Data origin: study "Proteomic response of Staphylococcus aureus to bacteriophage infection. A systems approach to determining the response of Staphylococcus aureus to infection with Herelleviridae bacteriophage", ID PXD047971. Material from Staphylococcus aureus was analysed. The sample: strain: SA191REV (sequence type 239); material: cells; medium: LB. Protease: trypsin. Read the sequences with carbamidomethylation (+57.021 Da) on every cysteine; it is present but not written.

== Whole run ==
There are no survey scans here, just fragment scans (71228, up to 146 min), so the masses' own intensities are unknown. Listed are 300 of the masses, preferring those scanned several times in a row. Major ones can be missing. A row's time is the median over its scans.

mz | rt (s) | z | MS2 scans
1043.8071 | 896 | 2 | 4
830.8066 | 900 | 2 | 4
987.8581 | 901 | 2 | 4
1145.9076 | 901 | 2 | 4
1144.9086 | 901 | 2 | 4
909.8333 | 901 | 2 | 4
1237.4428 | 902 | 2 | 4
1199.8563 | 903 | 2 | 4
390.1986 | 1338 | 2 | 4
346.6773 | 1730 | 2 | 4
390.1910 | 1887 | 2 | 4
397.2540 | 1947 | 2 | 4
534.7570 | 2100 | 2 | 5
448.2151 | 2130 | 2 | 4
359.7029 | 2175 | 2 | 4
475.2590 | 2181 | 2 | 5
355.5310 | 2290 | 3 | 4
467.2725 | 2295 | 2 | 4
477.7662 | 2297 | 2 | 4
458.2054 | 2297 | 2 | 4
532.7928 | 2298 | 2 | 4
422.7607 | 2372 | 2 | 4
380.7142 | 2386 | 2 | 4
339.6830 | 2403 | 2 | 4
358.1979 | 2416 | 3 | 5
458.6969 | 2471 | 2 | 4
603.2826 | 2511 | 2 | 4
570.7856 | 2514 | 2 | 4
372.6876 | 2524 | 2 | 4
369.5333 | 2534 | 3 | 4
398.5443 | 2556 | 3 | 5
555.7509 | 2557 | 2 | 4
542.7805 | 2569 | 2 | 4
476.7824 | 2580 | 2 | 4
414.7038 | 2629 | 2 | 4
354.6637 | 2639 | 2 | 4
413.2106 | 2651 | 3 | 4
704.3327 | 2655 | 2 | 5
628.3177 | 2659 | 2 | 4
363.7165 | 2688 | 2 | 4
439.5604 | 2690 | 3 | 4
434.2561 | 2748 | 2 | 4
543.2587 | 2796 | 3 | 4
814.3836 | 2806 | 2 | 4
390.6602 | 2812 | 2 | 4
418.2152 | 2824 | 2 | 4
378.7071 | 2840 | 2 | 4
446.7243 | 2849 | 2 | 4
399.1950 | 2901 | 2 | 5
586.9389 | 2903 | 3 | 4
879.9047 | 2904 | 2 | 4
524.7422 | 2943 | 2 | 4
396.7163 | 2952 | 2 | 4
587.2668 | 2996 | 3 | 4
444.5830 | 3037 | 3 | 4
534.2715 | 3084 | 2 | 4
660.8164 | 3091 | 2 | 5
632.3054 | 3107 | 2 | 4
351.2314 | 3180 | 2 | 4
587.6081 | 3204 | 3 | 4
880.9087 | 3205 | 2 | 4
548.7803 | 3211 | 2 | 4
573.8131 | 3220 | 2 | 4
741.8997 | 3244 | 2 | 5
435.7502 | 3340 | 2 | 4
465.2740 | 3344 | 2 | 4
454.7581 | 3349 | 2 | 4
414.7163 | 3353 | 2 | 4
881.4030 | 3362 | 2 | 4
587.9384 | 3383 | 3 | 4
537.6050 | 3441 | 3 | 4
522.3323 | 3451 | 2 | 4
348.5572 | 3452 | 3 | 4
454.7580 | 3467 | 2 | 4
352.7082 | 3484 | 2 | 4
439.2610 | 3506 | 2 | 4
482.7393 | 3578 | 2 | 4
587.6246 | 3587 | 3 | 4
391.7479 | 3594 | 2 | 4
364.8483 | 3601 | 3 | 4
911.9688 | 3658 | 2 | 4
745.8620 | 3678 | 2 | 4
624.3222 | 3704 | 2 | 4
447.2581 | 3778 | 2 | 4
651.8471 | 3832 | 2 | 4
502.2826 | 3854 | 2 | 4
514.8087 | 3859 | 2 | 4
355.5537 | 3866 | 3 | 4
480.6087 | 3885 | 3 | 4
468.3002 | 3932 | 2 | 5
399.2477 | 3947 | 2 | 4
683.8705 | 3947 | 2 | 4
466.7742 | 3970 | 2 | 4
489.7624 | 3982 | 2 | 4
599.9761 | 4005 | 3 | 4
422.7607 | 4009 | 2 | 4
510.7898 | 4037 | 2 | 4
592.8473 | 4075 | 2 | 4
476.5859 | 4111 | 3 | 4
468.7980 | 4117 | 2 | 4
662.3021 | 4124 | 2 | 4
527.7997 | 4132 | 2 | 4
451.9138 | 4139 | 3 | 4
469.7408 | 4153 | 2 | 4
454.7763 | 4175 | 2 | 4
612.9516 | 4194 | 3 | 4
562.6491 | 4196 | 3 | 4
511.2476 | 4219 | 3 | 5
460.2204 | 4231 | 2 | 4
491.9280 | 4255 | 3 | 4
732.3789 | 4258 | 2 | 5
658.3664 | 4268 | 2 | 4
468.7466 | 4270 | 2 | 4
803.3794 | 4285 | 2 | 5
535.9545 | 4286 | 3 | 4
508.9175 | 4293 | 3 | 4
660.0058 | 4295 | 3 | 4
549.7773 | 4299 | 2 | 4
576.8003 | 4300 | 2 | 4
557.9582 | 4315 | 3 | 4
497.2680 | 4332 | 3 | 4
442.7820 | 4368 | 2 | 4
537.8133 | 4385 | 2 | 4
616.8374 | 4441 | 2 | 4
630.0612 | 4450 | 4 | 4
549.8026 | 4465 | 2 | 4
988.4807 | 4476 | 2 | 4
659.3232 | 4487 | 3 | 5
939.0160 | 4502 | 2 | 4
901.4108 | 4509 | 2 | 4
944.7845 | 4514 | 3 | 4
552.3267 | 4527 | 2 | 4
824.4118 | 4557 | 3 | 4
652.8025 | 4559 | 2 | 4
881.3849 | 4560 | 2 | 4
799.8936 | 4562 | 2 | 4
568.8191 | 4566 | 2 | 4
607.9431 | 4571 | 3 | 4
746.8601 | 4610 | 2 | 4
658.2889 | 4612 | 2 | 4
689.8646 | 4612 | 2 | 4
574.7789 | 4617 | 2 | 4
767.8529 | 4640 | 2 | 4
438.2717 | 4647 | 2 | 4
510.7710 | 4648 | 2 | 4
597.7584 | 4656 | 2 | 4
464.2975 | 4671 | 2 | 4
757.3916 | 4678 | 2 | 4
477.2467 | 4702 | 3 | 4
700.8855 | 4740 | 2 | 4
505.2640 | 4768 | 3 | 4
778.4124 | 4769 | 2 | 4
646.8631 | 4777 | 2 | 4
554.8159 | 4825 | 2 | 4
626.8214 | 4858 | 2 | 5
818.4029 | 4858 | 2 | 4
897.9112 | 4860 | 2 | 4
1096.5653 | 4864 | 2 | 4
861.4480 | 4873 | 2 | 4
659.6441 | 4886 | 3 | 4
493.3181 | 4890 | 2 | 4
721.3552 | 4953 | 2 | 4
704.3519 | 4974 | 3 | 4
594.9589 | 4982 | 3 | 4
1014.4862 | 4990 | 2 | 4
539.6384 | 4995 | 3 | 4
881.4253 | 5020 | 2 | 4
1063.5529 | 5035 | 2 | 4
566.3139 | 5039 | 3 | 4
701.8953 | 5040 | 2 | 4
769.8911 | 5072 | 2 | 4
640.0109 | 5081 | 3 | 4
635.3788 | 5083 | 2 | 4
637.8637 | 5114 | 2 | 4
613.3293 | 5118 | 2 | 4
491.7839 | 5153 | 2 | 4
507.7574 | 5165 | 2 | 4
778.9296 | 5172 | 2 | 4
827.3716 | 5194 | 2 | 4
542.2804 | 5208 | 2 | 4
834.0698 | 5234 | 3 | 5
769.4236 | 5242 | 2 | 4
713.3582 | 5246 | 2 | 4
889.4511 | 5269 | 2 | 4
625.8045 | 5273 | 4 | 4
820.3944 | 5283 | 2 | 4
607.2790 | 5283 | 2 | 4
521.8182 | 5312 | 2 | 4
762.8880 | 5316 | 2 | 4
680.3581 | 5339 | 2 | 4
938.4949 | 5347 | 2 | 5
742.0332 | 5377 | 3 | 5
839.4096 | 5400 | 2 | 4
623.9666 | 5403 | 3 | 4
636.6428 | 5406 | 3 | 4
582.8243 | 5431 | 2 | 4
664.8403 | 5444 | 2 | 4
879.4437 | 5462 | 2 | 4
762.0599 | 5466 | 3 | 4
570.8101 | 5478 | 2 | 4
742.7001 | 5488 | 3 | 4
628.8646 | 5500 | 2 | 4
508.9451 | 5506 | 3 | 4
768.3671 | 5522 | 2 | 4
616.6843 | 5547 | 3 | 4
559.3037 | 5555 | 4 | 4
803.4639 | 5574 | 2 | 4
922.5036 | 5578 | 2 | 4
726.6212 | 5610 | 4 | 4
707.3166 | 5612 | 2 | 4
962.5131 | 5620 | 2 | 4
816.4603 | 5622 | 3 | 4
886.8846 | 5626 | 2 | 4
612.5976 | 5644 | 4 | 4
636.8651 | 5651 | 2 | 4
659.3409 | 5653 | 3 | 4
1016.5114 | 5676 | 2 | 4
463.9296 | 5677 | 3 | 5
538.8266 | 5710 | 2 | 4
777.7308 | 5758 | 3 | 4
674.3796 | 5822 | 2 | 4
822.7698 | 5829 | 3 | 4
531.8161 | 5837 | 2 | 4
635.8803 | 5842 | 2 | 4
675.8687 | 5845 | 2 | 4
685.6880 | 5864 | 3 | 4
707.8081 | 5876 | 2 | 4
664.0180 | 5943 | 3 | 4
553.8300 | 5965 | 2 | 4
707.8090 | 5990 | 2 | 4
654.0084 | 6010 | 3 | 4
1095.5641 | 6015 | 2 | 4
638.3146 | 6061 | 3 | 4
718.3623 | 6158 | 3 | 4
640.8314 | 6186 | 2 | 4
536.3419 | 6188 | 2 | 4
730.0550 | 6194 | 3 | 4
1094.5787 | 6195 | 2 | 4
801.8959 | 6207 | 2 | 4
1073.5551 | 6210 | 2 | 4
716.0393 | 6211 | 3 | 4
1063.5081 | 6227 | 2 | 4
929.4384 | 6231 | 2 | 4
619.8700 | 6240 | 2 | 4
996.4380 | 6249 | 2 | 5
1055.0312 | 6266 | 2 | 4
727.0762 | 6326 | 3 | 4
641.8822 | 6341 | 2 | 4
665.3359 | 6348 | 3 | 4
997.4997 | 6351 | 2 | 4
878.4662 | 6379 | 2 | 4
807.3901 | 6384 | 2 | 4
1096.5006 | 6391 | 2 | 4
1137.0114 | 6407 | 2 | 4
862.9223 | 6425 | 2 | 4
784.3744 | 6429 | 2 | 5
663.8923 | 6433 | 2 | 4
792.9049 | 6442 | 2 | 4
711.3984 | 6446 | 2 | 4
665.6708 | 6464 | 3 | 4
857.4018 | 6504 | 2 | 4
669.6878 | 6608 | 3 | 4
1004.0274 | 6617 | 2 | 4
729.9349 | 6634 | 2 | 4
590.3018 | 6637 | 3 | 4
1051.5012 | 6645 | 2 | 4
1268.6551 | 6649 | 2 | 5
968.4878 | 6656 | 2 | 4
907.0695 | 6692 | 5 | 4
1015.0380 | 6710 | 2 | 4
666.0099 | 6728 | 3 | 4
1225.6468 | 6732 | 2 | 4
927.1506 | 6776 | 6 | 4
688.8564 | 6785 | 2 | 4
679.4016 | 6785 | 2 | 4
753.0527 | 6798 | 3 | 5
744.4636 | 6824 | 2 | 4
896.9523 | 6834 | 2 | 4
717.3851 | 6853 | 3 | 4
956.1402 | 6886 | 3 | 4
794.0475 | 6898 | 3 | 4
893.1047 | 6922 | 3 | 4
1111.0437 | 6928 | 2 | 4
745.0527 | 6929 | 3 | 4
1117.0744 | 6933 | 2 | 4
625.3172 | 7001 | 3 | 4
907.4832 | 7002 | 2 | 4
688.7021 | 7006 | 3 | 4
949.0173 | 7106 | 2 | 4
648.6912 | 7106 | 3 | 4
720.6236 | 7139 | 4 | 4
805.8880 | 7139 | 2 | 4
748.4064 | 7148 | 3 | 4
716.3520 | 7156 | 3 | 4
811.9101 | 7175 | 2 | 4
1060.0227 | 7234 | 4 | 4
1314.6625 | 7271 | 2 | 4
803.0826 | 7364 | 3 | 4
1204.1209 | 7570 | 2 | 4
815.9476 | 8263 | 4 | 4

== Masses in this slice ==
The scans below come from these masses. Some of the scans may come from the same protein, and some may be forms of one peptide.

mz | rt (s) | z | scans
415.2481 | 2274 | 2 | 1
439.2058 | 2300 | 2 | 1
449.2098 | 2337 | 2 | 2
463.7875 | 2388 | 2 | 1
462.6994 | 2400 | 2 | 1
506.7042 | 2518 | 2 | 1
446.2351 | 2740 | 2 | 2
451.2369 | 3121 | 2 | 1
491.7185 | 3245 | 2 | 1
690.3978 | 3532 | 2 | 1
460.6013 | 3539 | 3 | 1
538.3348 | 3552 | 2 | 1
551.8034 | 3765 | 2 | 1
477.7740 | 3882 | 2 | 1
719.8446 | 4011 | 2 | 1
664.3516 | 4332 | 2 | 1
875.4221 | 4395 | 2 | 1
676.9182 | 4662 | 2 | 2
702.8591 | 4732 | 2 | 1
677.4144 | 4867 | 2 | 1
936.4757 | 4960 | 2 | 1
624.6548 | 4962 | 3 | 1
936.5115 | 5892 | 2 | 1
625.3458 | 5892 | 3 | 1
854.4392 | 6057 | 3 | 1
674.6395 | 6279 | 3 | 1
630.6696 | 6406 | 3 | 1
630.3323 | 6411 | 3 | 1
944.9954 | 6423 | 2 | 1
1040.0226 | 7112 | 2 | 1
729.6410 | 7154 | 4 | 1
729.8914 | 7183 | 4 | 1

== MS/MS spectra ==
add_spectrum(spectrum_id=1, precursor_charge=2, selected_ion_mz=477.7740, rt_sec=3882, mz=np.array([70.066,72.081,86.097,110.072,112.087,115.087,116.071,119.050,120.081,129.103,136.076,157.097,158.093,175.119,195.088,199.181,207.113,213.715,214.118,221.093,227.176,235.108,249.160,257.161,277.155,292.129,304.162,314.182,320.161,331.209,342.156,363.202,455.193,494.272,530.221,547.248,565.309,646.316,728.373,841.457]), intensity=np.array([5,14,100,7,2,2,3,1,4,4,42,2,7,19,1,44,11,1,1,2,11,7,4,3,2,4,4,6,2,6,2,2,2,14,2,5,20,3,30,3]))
Best candidate: LLYAYGVR - almost certain, 99%
From: NADP-dependent malic enzyme (maeB, A0A380ELF0)
Fragment annotation:
72.081  immonium V
86.097  immonium L/I
112.087  immonium R-NH3
129.103  int. GV-CO
136.076  immonium Y
157.097  int. GV
158.093  y1-NH3
175.119  y1
199.181  a2
207.113  int. YA-CO
221.093  int. YG
227.176  b2
235.108  int. YA
249.160  int. LY-CO
257.161  y2-NH3
277.155  int. LY
292.129  int. AYG
314.182  y3-NH3
320.161  int. YGV
331.209  y3
455.193  int. YAYG
494.272  y4
565.309  y5
728.373  y6
841.457  y7

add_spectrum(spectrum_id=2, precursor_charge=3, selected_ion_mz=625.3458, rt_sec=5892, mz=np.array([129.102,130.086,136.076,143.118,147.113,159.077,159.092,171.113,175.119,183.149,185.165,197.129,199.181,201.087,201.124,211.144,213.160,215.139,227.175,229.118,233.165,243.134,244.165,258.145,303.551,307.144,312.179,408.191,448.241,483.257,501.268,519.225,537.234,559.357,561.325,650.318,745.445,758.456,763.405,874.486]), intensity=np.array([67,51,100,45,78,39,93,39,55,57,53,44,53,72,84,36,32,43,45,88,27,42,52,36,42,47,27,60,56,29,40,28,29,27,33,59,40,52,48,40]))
Best candidate: TGATGIIVADPLIIETCK via the M+2 peak - highly likely, 90%
From: U32 family peptidase (G0X02_09340, A0A6G4IW88)
Fragment annotation:
129.102  y1-H2O
130.086  y1-NH3
147.113  y1
159.077  b2
307.144  y2
408.191  y3
483.257  b6-H2O
501.268  b6
519.225  y4-H2O
537.234  y4
650.318  y5
763.405  y6

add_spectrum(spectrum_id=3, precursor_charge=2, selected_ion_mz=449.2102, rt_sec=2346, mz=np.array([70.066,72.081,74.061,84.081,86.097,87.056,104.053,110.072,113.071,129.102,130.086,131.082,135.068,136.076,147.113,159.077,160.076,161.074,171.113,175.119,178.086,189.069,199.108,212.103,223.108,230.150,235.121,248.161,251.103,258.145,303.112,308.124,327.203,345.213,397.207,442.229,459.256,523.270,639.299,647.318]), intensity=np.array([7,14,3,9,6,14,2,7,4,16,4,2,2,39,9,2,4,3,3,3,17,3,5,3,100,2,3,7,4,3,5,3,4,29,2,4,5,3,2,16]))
Best candidate: SYGMNPTK - almost certain, 99%
From: NADP-dependent malic enzyme (maeB, A0A380ELF0)
Fragment annotation:
70.066  immonium P
74.061  immonium T
84.081  immonium K-NH3
87.056  immonium N
104.053  immonium M
129.102  y1-H2O
130.086  y1-NH3
136.076  immonium Y
147.113  y1
161.074  int. GM-CO
171.113  int. PT-CO
189.069  int. GM
199.108  int. PT
212.103  int. NP
223.108  a2
230.150  y2-H2O
248.161  y2
251.103  b2
303.112  int. GMN
308.124  b3
327.203  y3-H2O
345.213  y3
442.229  y4-NH3
459.256  y4
647.318  y6

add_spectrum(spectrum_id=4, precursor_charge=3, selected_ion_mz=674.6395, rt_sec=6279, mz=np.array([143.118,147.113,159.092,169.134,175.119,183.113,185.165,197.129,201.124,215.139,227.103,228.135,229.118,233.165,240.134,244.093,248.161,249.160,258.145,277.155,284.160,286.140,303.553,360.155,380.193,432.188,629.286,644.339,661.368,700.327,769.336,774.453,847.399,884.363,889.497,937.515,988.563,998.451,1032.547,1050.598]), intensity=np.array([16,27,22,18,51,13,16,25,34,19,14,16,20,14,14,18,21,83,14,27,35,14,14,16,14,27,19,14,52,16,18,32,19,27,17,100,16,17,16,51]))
Best candidate: SPFDFCGLVLDYNEDTK via the M+2 peak - more likely than not, 75%
From: U32 family peptidase (G0X02_09340, A0A6G4IW88), if the peptide is right
Fragment annotation:
147.113  y1
248.161  y2
769.336  y6
884.363  y7

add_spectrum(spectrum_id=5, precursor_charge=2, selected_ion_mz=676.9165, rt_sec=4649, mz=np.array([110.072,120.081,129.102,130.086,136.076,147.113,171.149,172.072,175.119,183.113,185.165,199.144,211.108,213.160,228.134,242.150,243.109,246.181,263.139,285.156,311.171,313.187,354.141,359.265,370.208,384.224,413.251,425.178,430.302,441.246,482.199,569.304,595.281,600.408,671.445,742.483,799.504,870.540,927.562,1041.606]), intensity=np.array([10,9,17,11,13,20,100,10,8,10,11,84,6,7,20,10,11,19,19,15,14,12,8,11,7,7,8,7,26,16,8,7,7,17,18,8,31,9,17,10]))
Best candidate: VVLNGAGAAGIAIVK - almost certain, 99%
From: NADP-dependent malic enzyme (maeB, A0A380ELF0)
Fragment annotation:
129.102  y1-H2O
130.086  y1-NH3
147.113  y1
171.149  a2
172.072  int. NG
185.165  int. VL-CO
199.144  b2
213.160  int. VL
228.134  int. LN
242.150  int. AGI
243.109  int. NGA
246.181  y2
285.156  int. LNG
313.187  int. AAGI
359.265  y3
384.224  int. VLNG
430.302  y4
600.408  y6
671.445  y7
742.483  y8
799.504  y9
870.540  y10
927.562  y11
1041.606  y12

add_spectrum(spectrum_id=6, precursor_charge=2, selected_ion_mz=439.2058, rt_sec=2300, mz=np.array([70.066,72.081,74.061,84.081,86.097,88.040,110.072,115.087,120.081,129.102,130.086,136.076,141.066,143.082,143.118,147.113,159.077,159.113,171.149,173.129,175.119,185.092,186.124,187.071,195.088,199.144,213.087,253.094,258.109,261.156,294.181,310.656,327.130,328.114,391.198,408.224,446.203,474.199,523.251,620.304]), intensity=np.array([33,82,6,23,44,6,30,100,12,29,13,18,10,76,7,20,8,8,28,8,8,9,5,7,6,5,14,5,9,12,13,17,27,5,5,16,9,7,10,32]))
Best candidate: AADPDNFK - almost certain, 99%
From: U32 family peptidase (G0X02_09340, A0A6G4IW88)
Fragment annotation:
70.066  immonium P
84.081  immonium K-NH3
88.040  immonium D
115.087  a2
120.081  immonium F
129.102  y1-H2O
130.086  y1-NH3
143.082  b2
147.113  y1
159.077  int. AD-CO
185.092  int. DP-CO
187.071  int. AD
213.087  int. DP
258.109  b3
294.181  y2
310.656  y5^2+
327.130  int. PDN
328.114  int. DPD
391.198  y3-NH3
408.224  y3
474.199  int. PDNF
523.251  y4
620.304  y5

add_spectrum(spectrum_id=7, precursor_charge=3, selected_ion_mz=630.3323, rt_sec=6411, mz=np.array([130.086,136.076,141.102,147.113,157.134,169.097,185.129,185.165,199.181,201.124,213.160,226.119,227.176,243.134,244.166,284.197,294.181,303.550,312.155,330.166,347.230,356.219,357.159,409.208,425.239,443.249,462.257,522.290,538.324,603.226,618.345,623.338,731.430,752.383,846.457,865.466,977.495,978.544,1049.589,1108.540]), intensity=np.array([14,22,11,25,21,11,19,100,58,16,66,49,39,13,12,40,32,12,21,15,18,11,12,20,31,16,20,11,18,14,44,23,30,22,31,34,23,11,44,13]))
Best candidate: LIESIPQMMDIGVDSLK - almost certain, 99%
From: U32 family peptidase (G0X02_09340, A0A6G4IW88)
Fragment annotation:
130.086  y1-NH3
147.113  y1
199.181  a2
227.176  b2
312.155  int. IES-H2O
330.166  int. IES
347.230  y3
356.219  b3
357.159  int. PQM
425.239  b4-H2O
443.249  b4
462.257  y4
538.324  b5-H2O
603.226  int. PQMMD
618.345  y6
731.430  y7
846.457  y8
977.495  y9
1108.540  y10

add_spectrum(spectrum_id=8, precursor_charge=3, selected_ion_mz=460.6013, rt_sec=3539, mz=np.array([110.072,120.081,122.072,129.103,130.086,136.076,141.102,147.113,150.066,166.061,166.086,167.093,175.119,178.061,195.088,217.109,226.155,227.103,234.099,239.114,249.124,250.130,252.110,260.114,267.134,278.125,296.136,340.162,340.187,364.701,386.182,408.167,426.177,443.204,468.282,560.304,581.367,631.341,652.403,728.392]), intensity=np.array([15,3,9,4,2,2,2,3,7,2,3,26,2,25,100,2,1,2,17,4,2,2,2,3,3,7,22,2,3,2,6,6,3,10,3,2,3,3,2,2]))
Best candidate: KPELLAPAGNLEK - highly likely, 90%
From: U32 family peptidase (G0X02_09340, A0A6G4IW88)
Fragment annotation:
129.103  y1-H2O
130.086  y1-NH3
147.113  y1
226.155  b2
364.701  y7^2+
468.282  b4
560.304  y5
581.367  b5
631.341  y6
652.403  b6
728.392  y7

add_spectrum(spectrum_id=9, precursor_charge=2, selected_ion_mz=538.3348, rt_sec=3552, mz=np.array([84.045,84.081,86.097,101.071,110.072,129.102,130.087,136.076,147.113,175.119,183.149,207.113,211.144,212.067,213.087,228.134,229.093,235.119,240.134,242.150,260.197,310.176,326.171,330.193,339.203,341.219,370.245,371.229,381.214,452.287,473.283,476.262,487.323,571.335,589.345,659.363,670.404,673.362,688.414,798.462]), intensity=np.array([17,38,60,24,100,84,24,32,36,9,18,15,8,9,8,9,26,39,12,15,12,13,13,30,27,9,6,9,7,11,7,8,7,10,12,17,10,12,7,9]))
Best candidate: HPLQIVQIK - almost certain, 99%
From: U32 family peptidase (G0X02_09340, A0A6G4IW88)
Fragment annotation:
84.045  immonium Q-NH3
84.081  immonium K-NH3
86.097  immonium L/I
101.071  immonium Q
110.072  immonium H
129.102  y1-H2O
130.087  y1-NH3
147.113  y1
183.149  int. PL-CO
211.144  int. PL
228.134  int. VQ
235.119  b2
242.150  int. LQ
260.197  y2
330.193  b3-H2O
339.203  int. PLQ
341.219  int. QIV
370.245  y3-H2O
371.229  y3-NH3
452.287  int. PLQI
476.262  b4
487.323  y4
571.335  b5-H2O
589.345  b5
670.404  b6-H2O
688.414  b6
798.462  b7-H2O

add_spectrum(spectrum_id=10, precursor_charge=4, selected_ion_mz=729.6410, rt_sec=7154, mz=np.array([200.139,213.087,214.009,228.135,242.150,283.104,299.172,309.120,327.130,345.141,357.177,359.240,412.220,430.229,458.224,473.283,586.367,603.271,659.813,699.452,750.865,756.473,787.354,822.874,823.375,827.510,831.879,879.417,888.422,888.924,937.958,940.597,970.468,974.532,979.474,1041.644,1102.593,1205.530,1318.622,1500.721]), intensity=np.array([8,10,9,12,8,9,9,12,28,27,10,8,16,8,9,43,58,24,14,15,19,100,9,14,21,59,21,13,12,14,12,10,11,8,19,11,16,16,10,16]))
Best candidate: ETNIPVFHDDQHGTAIVTLAGLLNALR - highly likely, 90%
From: a variant or close relative of NADP-dependent malic enzyme (maeB, A0A380ELF0)
Fragment annotation:
200.139  int. NI-CO
213.087  b2-H2O
228.135  int. NI
242.150  int. LAG
299.172  int. LNA
327.130  b3-H2O
345.141  b3
359.240  y3
430.229  a4
458.224  b4
473.283  y4
586.367  y5
699.452  y6
756.473  y7
787.354  b14-H2O^2+
822.874  b15-H2O^2+
823.375  b15-H2O^2+ isotope
827.510  y8
831.879  b15^2+
879.417  b16-H2O^2+
888.422  b16^2+
888.924  b16^2+ isotope
937.958  b17^2+
940.597  y9
979.474  b18-H2O^2+
1041.644  y10

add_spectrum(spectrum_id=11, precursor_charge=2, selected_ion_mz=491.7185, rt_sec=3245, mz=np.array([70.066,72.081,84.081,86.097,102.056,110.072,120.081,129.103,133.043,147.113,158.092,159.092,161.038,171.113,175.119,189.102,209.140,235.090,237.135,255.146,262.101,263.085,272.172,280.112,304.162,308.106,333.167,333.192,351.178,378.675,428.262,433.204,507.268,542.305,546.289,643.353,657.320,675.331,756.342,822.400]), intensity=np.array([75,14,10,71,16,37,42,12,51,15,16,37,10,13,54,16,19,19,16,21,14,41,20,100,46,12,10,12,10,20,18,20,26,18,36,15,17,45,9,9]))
Best candidate: CFEIEER - almost certain, 99%
From: NADP-dependent malic enzyme (maeB, A0A380ELF0)
Fragment annotation:
86.097  immonium L/I
102.056  immonium E
120.081  immonium F
133.043  a1
158.092  y1-NH3
175.119  y1
280.112  a2
304.162  y2
308.106  b2
433.204  y3
546.289  y4
657.320  y5-H2O
675.331  y5
822.400  y6
Probable co-eluting peptide: HVNVGLGGPTNGVPR, charge 3, m/z 491.94; its peaks: b2 237.135, y2 272.172, b3 351.178, y4 428.262, b5 507.268, y5 542.305, y6 643.353

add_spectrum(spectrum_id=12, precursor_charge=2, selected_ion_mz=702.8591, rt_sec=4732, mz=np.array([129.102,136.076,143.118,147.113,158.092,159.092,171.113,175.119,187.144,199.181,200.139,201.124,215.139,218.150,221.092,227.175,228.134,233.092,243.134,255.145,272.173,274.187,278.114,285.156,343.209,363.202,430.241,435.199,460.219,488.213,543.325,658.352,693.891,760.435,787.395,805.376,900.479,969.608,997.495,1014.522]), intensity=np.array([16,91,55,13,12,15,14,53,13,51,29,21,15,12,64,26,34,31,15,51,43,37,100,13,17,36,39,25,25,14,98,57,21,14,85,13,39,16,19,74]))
Best candidate: YGGINLEDISAPR - almost certain, 99%
From: NADP-dependent malic enzyme (maeB, A0A380ELF0)
Fragment annotation:
136.076  immonium Y
143.118  int. GI-CO
158.092  y1-NH3
171.113  int. GI
175.119  y1
200.139  int. IN-CO
201.124  int. IS
215.139  int. LE-CO
221.092  b2
228.134  int. IN
243.134  int. LE
255.145  y2-NH3
272.173  y2
278.114  b3
285.156  int. GIN
343.209  y3
430.241  y4
488.213  b5-NH3
543.325  y5
658.352  y6
787.395  y7
900.479  y8
997.495  y9-NH3
1014.522  y9

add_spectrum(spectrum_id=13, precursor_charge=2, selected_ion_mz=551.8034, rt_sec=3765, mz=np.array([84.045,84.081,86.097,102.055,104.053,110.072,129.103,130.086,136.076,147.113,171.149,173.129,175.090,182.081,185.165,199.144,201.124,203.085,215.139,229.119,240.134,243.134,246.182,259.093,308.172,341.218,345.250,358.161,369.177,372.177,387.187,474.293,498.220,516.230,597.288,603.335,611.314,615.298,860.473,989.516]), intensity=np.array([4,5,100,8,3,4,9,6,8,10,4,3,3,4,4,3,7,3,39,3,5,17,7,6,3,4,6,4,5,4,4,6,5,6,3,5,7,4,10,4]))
Best candidate: IEGSLEEVVK - almost certain, 99%
From: NADP-dependent malic enzyme (maeB, A0A380ELF0)
Fragment annotation:
84.045  immonium E-H2O
84.081  immonium K-NH3
86.097  immonium L/I
102.055  immonium E
129.103  y1-H2O
130.086  y1-NH3
147.113  y1
171.149  int. VV-CO
173.129  int. SL-CO
199.144  int. VV
201.124  int. SL
215.139  a2
229.119  int. EV
243.134  b2
246.182  y2
259.093  int. EE
345.250  y3
358.161  int. EEV
369.177  b4-H2O
372.177  int. LEE
387.187  b4
474.293  y4
603.335  y5
860.473  y8
989.516  y9

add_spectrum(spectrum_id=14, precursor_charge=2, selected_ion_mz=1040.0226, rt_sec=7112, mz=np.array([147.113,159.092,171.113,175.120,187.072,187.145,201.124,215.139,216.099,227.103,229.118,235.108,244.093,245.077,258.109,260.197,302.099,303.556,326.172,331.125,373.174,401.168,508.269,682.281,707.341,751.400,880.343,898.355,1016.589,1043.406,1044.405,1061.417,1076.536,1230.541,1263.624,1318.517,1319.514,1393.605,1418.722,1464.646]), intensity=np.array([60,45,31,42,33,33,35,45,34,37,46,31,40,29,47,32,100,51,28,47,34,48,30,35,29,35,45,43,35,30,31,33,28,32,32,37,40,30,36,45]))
Best candidate: DADVFIGVSVANALSQDMVK - highly likely, 90%
From: NADP-dependent malic enzyme (maeB, A0A380ELF0)
Fragment annotation:
147.113  y1
187.072  b2
302.099  b3
331.125  int. SQD
373.174  a4
401.168  b4
707.341  y6
1076.536  y10
1418.722  y14

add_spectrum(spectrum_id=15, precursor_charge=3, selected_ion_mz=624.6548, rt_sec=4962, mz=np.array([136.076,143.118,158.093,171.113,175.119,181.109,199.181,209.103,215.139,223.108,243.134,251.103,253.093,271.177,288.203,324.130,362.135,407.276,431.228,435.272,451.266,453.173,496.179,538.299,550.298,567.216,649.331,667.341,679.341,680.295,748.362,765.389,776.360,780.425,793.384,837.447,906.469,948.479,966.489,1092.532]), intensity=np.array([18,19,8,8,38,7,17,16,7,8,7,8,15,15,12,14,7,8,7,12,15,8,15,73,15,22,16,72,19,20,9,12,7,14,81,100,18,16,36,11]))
Best candidate: IIAHDENIEGLESYLR - almost certain, 99%
From: U32 family peptidase (G0X02_09340, A0A6G4IW88)
Fragment annotation:
136.076  immonium Y
143.118  int. GL-CO
158.093  y1-NH3
171.113  int. GL
175.119  y1
181.109  int. AH-CO
199.181  a2
209.103  int. AH
215.139  int. IE-CO
223.108  int. SY-CO
243.134  int. IE
251.103  int. SY
253.093  int. HD
271.177  y2-NH3
288.203  y2
324.130  int. AHD
407.276  a4
435.272  b4
451.266  y3
453.173  int. AHDE
496.179  int. HDEN
538.299  y4
550.298  b5
649.331  y5-H2O
667.341  y5
679.341  b6
765.389  a7
776.360  b7-NH3
780.425  y6
793.384  b7
837.447  y7
906.469  b8
948.479  y8-H2O
966.489  y8
1092.532  b10

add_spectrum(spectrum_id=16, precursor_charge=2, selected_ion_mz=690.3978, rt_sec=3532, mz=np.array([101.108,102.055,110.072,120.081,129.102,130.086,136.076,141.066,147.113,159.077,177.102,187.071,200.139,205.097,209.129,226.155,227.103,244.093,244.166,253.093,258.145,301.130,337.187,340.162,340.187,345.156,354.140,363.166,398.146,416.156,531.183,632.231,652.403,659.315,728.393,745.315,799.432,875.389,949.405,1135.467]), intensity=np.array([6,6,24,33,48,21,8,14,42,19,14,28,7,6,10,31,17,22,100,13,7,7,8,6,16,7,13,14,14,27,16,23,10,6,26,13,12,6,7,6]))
Same neutral mass as scan 8, at another charge and at about the same time. Shared peaks include scan 8's b2, b6, y1 and y7.
Best candidate: KPELLAPAGNLEK - highly likely, 90%
From: U32 family peptidase (G0X02_09340, A0A6G4IW88)
Fragment annotation:
101.108  a1
102.055  immonium E
129.102  y1-H2O
130.086  y1-NH3
147.113  y1
209.129  b2-NH3
226.155  b2
258.145  y2-H2O
337.187  b3-H2O
340.162  int. PAGN
340.187  int. PEL
652.403  b6
728.393  y7
799.432  y8
Probable co-eluting peptide: GEGFLTDHYDPK, charge 2, m/z 689.82; its peaks: b2 187.071, b3 244.093, y2 244.166, y5 659.315, y7 875.389, b10 1135.467

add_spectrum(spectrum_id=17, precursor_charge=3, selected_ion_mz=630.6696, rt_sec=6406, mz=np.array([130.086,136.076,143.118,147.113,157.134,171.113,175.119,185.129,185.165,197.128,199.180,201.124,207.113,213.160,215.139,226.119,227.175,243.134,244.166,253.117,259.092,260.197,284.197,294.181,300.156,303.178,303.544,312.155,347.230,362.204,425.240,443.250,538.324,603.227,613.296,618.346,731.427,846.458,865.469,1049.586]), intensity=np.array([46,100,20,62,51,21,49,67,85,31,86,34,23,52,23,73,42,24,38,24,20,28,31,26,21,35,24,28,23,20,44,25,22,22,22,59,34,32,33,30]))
Best candidate: LIESIPQMMDIGVDSLK via the M+1 peak - highly likely, 90%
From: U32 family peptidase (G0X02_09340, A0A6G4IW88)
Fragment annotation:
130.086  y1-NH3
147.113  y1
199.180  a2
227.175  b2
260.197  y2
347.230  y3
425.240  b4-H2O
443.250  b4
538.324  b5-H2O
603.227  int. PQMMD
618.346  y6
731.427  y7
846.458  y8

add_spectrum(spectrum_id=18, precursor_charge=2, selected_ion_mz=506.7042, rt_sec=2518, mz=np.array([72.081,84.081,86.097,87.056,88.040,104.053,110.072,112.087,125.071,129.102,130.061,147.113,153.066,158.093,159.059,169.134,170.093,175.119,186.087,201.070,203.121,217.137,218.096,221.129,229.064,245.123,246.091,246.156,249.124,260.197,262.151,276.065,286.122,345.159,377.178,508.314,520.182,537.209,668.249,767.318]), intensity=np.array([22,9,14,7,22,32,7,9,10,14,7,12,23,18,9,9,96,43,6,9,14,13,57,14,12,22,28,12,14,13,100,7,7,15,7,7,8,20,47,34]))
Best candidate: NMVMCDSR - almost certain, 99%
From: NADP-dependent malic enzyme (maeB, A0A380ELF0)
Fragment annotation:
72.081  immonium V
87.056  a1
88.040  immonium D
104.053  immonium M
112.087  immonium R-NH3
158.093  y1-NH3
175.119  y1
218.096  a2
229.064  b2-NH3
245.123  y2-NH3
246.091  b2
262.151  y2
276.065  int. CD
345.159  b3
377.178  y3
520.182  y4-NH3
537.209  y4
668.249  y5
767.318  y6

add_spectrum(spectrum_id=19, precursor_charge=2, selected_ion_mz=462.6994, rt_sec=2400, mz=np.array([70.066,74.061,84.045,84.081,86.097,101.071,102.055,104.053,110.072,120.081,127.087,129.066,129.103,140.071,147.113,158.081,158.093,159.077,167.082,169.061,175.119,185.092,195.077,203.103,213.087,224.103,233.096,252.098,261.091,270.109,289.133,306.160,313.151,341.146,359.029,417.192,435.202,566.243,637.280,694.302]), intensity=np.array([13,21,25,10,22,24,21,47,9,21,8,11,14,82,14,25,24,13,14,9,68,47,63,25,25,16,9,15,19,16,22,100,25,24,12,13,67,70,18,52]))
Best candidate: ETGAMEMR - almost certain, 99%
From: U32 family peptidase (G0X02_09340, A0A6G4IW88)
Fragment annotation:
74.061  immonium T
84.045  immonium E-H2O
101.071  int. GA-CO
102.055  a1
104.053  immonium M
129.066  int. GA
158.093  y1-NH3
159.077  int. TG
175.119  y1
203.103  a2
213.087  b2-H2O
233.096  int. ME-CO
261.091  int. ME
270.109  b3-H2O
289.133  y2-NH3
306.160  y2
341.146  b4-H2O
417.192  y3-H2O
435.202  y3
566.243  y4
637.280  y5
694.302  y6

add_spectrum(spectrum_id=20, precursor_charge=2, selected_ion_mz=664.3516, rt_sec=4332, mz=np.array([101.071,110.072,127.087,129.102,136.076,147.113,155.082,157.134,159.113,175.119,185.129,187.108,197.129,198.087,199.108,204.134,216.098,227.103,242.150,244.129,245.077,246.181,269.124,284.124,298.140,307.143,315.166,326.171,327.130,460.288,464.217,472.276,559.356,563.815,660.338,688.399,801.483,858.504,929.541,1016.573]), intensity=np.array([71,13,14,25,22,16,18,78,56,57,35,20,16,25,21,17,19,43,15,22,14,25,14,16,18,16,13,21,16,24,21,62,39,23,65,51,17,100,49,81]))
Best candidate: IGPEASIPVMEGK - highly likely, 85%
From: NADP-dependent malic enzyme (maeB, A0A380ELF0)
Fragment annotation:
129.102  y1-H2O
147.113  y1
187.108  y2-NH3
204.134  y2
315.166  y3-H2O
464.217  y4
660.338  y6

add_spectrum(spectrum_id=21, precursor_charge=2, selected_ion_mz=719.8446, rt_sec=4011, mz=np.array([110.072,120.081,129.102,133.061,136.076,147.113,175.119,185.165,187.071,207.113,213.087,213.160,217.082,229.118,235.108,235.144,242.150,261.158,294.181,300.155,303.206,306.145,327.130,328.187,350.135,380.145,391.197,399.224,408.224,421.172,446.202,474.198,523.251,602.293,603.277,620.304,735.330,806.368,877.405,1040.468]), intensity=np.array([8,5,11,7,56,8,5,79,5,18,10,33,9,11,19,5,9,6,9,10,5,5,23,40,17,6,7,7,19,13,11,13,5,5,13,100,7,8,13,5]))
Against scan 6, the neutral mass is about 561.28 Da heavier. The peaks in common include that scan's y1, y2, y3, y4 and y5.
Best candidate: VIDAYAADPDNFK - almost certain, 99%
From: U32 family peptidase (G0X02_09340, A0A6G4IW88)
Fragment annotation:
120.081  immonium F
129.102  y1-H2O
136.076  immonium Y
147.113  y1
185.165  a2
187.071  int. DA
207.113  int. AY-CO
213.087  int. DP
213.160  b2
229.118  int. ID
235.108  int. AY
294.181  y2
300.155  int. IDA
306.145  int. AYA
327.130  int. PDN
328.187  b3
350.135  int. DAY
391.197  y3-NH3
399.224  b4
408.224  y3
421.172  int. DAYA
474.198  int. PDNF
523.251  y4
602.293  y5-H2O
603.277  y5-NH3
620.304  y5
735.330  y6
806.368  y7
877.405  y8
1040.468  y9

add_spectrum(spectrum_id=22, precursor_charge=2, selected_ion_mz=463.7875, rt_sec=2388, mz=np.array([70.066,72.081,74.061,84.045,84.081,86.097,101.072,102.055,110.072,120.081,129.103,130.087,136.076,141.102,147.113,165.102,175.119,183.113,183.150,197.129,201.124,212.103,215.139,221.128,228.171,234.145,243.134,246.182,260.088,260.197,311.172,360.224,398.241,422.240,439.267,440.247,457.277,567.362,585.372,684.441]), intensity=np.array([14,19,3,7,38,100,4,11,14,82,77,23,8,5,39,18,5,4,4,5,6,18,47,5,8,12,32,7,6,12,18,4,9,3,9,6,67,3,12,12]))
Best candidate: LEVKPNVK - almost certain, 99%
From: NADP-dependent malic enzyme (maeB, A0A380ELF0)
Fragment annotation:
70.066  immonium P
72.081  immonium V
84.045  immonium E-H2O
84.081  immonium K-NH3
86.097  immonium L/I
102.055  immonium E
129.103  y1-H2O
130.087  y1-NH3
147.113  y1
212.103  int. PN
215.139  a2
228.171  y2-H2O
243.134  b2
246.182  y2
311.172  int. PNV
360.224  y3
398.241  y7-H2O^2+
439.267  y4-H2O
440.247  y4-NH3
457.277  y4
585.372  y5
684.441  y6

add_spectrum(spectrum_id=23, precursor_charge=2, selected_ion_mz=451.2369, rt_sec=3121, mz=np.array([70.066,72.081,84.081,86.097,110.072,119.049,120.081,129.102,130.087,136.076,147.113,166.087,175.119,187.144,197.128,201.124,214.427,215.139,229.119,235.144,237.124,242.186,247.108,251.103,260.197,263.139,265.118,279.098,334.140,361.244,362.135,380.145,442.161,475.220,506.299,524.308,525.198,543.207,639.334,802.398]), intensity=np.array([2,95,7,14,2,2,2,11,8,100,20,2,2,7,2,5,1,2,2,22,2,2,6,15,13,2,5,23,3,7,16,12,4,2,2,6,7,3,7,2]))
Best candidate: VYDYTIK - almost certain, 99%
From: NADP-dependent malic enzyme (maeB, A0A380ELF0)
Fragment annotation:
72.081  immonium V
84.081  immonium K-NH3
86.097  immonium L/I
129.102  y1-H2O
130.087  y1-NH3
136.076  immonium Y
147.113  y1
187.144  int. TI-CO
197.128  int. TI-H2O
215.139  int. TI
235.144  a2
237.124  int. YT-CO
242.186  y2-H2O
247.108  int. YT-H2O
251.103  int. YD-CO
260.197  y2
263.139  b2
265.118  int. YT
279.098  int. YD
361.244  y3
362.135  int. DYT-H2O
380.145  int. DYT
442.161  int. YDY
506.299  y4-H2O
524.308  y4
543.207  int. YDYT
639.334  y5
802.398  y6

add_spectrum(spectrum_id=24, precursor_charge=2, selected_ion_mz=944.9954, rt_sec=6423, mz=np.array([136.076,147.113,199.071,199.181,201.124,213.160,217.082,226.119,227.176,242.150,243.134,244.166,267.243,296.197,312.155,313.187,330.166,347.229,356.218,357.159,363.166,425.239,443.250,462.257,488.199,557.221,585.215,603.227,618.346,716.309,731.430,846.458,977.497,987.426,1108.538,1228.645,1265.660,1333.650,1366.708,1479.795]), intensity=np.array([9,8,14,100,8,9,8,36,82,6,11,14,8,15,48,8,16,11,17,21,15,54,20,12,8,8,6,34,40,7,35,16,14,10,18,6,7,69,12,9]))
The same neutral mass as scan 7, in a different charge state and at about the same time. Recurring here: that scan's y1, y3, y4, y6, y7, y8, y9 and y10.
Best candidate: LIESIPQMMDIGVDSLK - almost certain, 99%
From: U32 family peptidase (G0X02_09340, A0A6G4IW88)
Fragment annotation:
147.113  y1
199.071  int. ES-H2O
199.181  a2
201.124  int. SI
217.082  int. ES
226.119  int. PQ
227.176  b2
243.134  int. IE
312.155  int. IES-H2O
330.166  int. IES
347.229  y3
356.218  b3
357.159  int. PQM
425.239  b4-H2O
443.250  b4
462.257  y4
488.199  int. PQMM
603.227  int. PQMMD
618.346  y6
716.309  int. PQMMDI
731.430  y7
846.458  y8
977.497  y9
1108.538  y10
1333.650  y12

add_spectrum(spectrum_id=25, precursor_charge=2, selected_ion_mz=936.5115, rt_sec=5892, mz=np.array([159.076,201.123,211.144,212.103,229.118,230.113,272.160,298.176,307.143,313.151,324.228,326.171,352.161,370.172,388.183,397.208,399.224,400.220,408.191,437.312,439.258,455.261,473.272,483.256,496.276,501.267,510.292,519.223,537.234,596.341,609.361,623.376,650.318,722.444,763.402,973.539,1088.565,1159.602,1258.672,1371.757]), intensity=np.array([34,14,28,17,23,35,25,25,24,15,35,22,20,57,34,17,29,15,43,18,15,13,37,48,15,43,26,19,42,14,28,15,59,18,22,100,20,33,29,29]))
Best candidate: TGATGIIVADPLIIETCK - almost certain, 99%
From: U32 family peptidase (G0X02_09340, A0A6G4IW88)
Fragment annotation:
159.076  b2
211.144  int. PL
212.103  b3-H2O
230.113  b3
272.160  int. TGI
307.143  y2
313.151  b4-H2O
324.228  int. PLI
326.171  int. DPL
370.172  b5-H2O
388.183  b5
397.208  int. ADPL
399.224  int. IVAD
408.191  y3
437.312  int. PLII
439.258  int. DPLI
473.272  a6
483.256  b6-H2O
501.267  b6
519.223  y4-H2O
537.234  y4
596.341  b7-H2O
650.318  y5
763.402  y6
973.539  y8
1088.565  y9
1159.602  y10
1258.672  y11
1371.757  y12

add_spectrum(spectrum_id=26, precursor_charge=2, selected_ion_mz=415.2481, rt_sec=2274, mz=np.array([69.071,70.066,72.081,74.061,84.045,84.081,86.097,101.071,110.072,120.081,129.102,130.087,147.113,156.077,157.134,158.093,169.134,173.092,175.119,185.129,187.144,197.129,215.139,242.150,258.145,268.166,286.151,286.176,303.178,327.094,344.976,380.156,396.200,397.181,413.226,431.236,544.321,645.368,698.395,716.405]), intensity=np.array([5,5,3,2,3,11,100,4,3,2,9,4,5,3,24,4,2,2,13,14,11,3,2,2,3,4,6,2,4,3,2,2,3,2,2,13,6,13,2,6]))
Best candidate: IATIQQR - almost certain, 99%
From: U32 family peptidase (G0X02_09340, A0A6G4IW88)
Fragment annotation:
74.061  immonium T
84.045  immonium Q-NH3
86.097  immonium L/I
101.071  immonium Q
157.134  a2
158.093  y1-NH3
173.092  int. AT
175.119  y1
185.129  b2
187.144  int. TI-CO
197.129  int. TI-H2O
215.139  int. TI
242.150  int. IQ
268.166  b3-H2O
286.151  y2-NH3
286.176  b3
303.178  y2
413.226  y3-H2O
431.236  y3
544.321  y4
645.368  y5
698.395  y6-H2O
716.405  y6

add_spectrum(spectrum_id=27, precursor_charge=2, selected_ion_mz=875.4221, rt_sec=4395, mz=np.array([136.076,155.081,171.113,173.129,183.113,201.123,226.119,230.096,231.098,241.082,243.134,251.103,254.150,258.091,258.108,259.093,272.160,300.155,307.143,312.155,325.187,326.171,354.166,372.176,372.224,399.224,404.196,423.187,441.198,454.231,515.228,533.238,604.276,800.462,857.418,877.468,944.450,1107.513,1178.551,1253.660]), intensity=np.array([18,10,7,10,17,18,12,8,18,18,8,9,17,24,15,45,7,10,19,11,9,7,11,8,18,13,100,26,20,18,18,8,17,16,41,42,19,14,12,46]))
Best candidate: EELSLAYSPGVAEPCK - almost certain, 99%
From: NADP-dependent malic enzyme (maeB, A0A380ELF0)
Fragment annotation:
136.076  immonium Y
155.081  int. PG
171.113  int. VA
173.129  int. LS-CO
183.113  int. LS-H2O
201.123  int. LS
230.096  int. PC-CO
231.098  a2
241.082  b2-H2O
243.134  int. EL
251.103  int. YS
254.150  int. PGV
258.091  int. PC
259.093  b2
272.160  int. SLA
300.155  int. VAE
307.143  y2
325.187  int. PGVA
354.166  b3-H2O
372.176  b3
404.196  y3
441.198  b4-H2O
454.231  int. PGVAE
515.228  y4-H2O
533.238  y4
604.276  y5
857.418  y8
944.450  y9
1107.513  y10
1178.551  y11

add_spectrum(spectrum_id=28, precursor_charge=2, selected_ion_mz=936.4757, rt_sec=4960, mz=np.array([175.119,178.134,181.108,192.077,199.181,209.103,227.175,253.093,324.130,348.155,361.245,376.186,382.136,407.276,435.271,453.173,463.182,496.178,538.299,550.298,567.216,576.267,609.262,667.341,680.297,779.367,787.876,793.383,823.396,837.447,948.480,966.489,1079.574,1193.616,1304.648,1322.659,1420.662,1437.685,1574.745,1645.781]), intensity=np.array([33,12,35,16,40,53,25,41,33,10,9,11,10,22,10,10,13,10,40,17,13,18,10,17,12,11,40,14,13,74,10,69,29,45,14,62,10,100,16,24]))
The same neutral mass as scan 15, at another charge and at about the same time. The peaks in common include scan 15's b4, b5, b7, y1, y4, y5, y7 and y8.
Best candidate: IIAHDENIEGLESYLR - almost certain, 99%
From: U32 family peptidase (G0X02_09340, A0A6G4IW88)
Fragment annotation:
175.119  y1
181.108  int. AH-CO
199.181  a2
209.103  int. AH
227.175  b2
253.093  int. HD
324.130  int. AHD
382.136  int. HDE
407.276  a4
435.271  b4
453.173  int. AHDE
496.178  int. HDEN
538.299  y4
550.298  b5
667.341  y5
779.367  y13-NH3^2+
787.876  y13^2+
793.383  b7
823.396  y14^2+
837.447  y7
948.480  y8-H2O
966.489  y8
1079.574  y9
1193.616  y10
1304.648  y11-H2O
1322.659  y11
1420.662  y12-NH3
1437.685  y12
1574.745  y13
1645.781  y14

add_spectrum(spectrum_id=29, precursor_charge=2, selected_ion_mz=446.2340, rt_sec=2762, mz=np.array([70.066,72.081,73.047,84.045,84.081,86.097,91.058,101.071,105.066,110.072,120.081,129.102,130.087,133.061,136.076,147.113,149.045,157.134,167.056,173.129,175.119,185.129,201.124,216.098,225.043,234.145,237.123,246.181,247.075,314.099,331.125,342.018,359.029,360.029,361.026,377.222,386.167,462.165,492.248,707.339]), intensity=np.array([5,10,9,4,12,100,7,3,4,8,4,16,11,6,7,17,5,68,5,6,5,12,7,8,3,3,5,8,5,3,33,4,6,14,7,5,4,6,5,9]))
Best candidate: ALSQDMVK - almost certain, 98%
From: NADP-dependent malic enzyme (maeB, A0A380ELF0)
Fragment annotation:
72.081  immonium V
84.045  immonium Q-NH3
84.081  immonium K-NH3
86.097  immonium L/I
101.071  immonium Q
129.102  y1-H2O
130.087  y1-NH3
147.113  y1
157.134  a2
173.129  int. LS-CO
185.129  b2
201.124  int. LS
216.098  int. SQ
246.181  y2
247.075  int. DM
331.125  int. SQD
377.222  y3
462.165  int. SQDM
492.248  y4
707.339  y6

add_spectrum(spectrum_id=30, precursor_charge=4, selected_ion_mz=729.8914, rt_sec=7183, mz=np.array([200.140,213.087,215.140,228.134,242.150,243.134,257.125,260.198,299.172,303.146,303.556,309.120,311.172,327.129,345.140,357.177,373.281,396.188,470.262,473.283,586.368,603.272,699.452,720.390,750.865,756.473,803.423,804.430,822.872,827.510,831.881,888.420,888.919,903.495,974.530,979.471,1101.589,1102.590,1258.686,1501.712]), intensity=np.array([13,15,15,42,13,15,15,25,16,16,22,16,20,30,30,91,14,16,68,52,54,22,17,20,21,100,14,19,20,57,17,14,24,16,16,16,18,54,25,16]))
Best candidate: ETNIPVFHDDQHGTAIVTLAGLLNALR via the M+1 peak - highly likely, 90%
From: a variant or close relative of NADP-dependent malic enzyme (maeB, A0A380ELF0)
Fragment annotation:
213.087  b2-H2O
242.150  int. LAG
299.172  int. LNA
327.129  b3-H2O
345.140  b3
473.283  y4
586.368  y5
699.452  y6
756.473  y7
822.872  b15-H2O^2+
827.510  y8
831.881  b15^2+
888.420  b16^2+
888.919  b16^2+ isotope
979.471  b18-H2O^2+

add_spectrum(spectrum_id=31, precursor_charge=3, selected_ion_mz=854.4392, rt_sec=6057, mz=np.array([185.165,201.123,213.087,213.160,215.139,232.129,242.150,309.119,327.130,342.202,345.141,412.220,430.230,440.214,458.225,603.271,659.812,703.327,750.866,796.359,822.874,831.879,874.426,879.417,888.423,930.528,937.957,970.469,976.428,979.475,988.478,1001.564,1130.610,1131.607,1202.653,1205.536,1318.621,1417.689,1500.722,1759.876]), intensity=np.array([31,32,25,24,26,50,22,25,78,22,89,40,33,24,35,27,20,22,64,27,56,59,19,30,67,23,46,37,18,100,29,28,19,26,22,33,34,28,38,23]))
Best candidate: ETNIPVFHDDQHGTAIVTLAGLVN - highly likely, 90%
From: NADP-dependent malic enzyme (maeB, A0A380ELF0)
Fragment annotation:
185.165  int. IV-CO
201.123  int. VT
213.087  b2-H2O
213.160  int. IV
215.139  int. TL
232.129  y2
242.150  int. LAG
327.130  b3-H2O
345.141  b3
430.230  a4
440.214  b4-H2O
458.225  b4
796.359  b14^2+
822.874  b15-H2O^2+
831.879  b15^2+
879.417  b16-H2O^2+
888.423  b16^2+
937.957  b17^2+
979.475  b18-H2O^2+
988.478  b18^2+

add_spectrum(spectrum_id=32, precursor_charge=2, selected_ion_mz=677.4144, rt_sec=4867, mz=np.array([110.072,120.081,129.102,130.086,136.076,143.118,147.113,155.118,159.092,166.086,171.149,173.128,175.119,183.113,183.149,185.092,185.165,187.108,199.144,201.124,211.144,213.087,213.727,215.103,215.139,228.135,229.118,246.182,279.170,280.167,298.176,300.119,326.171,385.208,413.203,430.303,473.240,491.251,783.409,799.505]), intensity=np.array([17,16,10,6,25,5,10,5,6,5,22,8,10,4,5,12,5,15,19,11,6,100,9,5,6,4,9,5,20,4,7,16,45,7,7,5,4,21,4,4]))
Best candidate: VVLNGAGAAGIAIVK via the M+1 peak - about even, 40%; VVLN(deam)GAGAAGIAIVK - about even, 40%
From: NADP-dependent malic enzyme (maeB, A0A380ELF0), if the peptide is right
Fragment annotation under the best match:
129.102  y1-H2O
130.086  y1-NH3
147.113  y1
171.149  a2
199.144  b2
246.182  y2
430.303  y4
799.505  y9

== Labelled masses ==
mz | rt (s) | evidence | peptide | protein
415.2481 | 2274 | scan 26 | IATIQQR | U32 family peptidase (A0A6G4IW88)
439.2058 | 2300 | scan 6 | AADPDNFK | U32 family peptidase (A0A6G4IW88)
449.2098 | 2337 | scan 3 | SYGMNPTK | maeB
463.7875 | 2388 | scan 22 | LEVKPNVK | maeB
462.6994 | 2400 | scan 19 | ETGAMEMR | U32 family peptidase (A0A6G4IW88)
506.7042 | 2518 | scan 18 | NMVMCDSR | maeB
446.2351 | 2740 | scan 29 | ALSQDMVK | maeB
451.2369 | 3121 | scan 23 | VYDYTIK | maeB
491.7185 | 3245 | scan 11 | CFEIEER | maeB
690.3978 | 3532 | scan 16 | KPELLAPAGNLEK | U32 family peptidase (A0A6G4IW88)
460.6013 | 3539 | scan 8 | KPELLAPAGNLEK | U32 family peptidase (A0A6G4IW88)
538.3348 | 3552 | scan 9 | HPLQIVQIK | U32 family peptidase (A0A6G4IW88)
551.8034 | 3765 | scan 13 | IEGSLEEVVK | maeB
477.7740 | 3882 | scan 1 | LLYAYGVR | maeB
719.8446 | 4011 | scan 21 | VIDAYAADPDNFK | U32 family peptidase (A0A6G4IW88)
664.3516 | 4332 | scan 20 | IGPEASIPVMEGK | maeB
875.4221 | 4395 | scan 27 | EELSLAYSPGVAEPCK | maeB
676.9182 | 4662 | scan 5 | VVLNGAGAAGIAIVK | maeB
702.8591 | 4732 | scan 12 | YGGINLEDISAPR | maeB
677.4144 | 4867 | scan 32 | VVLNGAGAAGIAIVK via the M+1 peak (only a guess) | maeB, if the peptide is right
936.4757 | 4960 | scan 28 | IIAHDENIEGLESYLR | U32 family peptidase (A0A6G4IW88)
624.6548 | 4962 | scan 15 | IIAHDENIEGLESYLR | U32 family peptidase (A0A6G4IW88)
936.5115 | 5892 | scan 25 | TGATGIIVADPLIIETCK | U32 family peptidase (A0A6G4IW88)
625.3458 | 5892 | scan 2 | TGATGIIVADPLIIETCK via the M+2 peak | U32 family peptidase (A0A6G4IW88)
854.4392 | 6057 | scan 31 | ETNIPVFHDDQHGTAIVTLAGLVN | maeB
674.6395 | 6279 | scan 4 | SPFDFCGLVLDYNEDTK via the M+2 peak (uncertain) | U32 family peptidase (A0A6G4IW88), if the peptide is right
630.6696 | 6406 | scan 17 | LIESIPQMMDIGVDSLK via the M+1 peak | U32 family peptidase (A0A6G4IW88)
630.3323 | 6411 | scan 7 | LIESIPQMMDIGVDSLK | U32 family peptidase (A0A6G4IW88)
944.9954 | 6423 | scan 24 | LIESIPQMMDIGVDSLK | U32 family peptidase (A0A6G4IW88)
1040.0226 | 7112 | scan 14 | DADVFIGVSVANALSQDMVK | maeB
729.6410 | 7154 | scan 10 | ETNIPVFHDDQHGTAIVTLAGLLNALR | a variant or close relative of maeB
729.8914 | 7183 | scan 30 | ETNIPVFHDDQHGTAIVTLAGLLNALR via the M+1 peak | a variant or close relative of maeB

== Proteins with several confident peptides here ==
- Scans 1, 3, 5, 10, 11, 12, 13, 14, 18, 20, 22, 23, 27, 29, 30 and 31: 15 peptides of NADP-dependent malic enzyme (maeB, A0A380ELF0) or of its close relatives. Scan 32 may belong here too.
- Scans 2, 6, 7, 8, 9, 15, 16, 17, 19, 21, 24, 25, 26 and 28: 9 peptides of U32 family peptidase (G0X02_09340, A0A6G4IW88). These scans cover residues 17-29, 82-97, 102-119, 157-164, 246-262, 283-295, 353-359 and 398-406 of its 422 residues. Scan 4 may belong here too.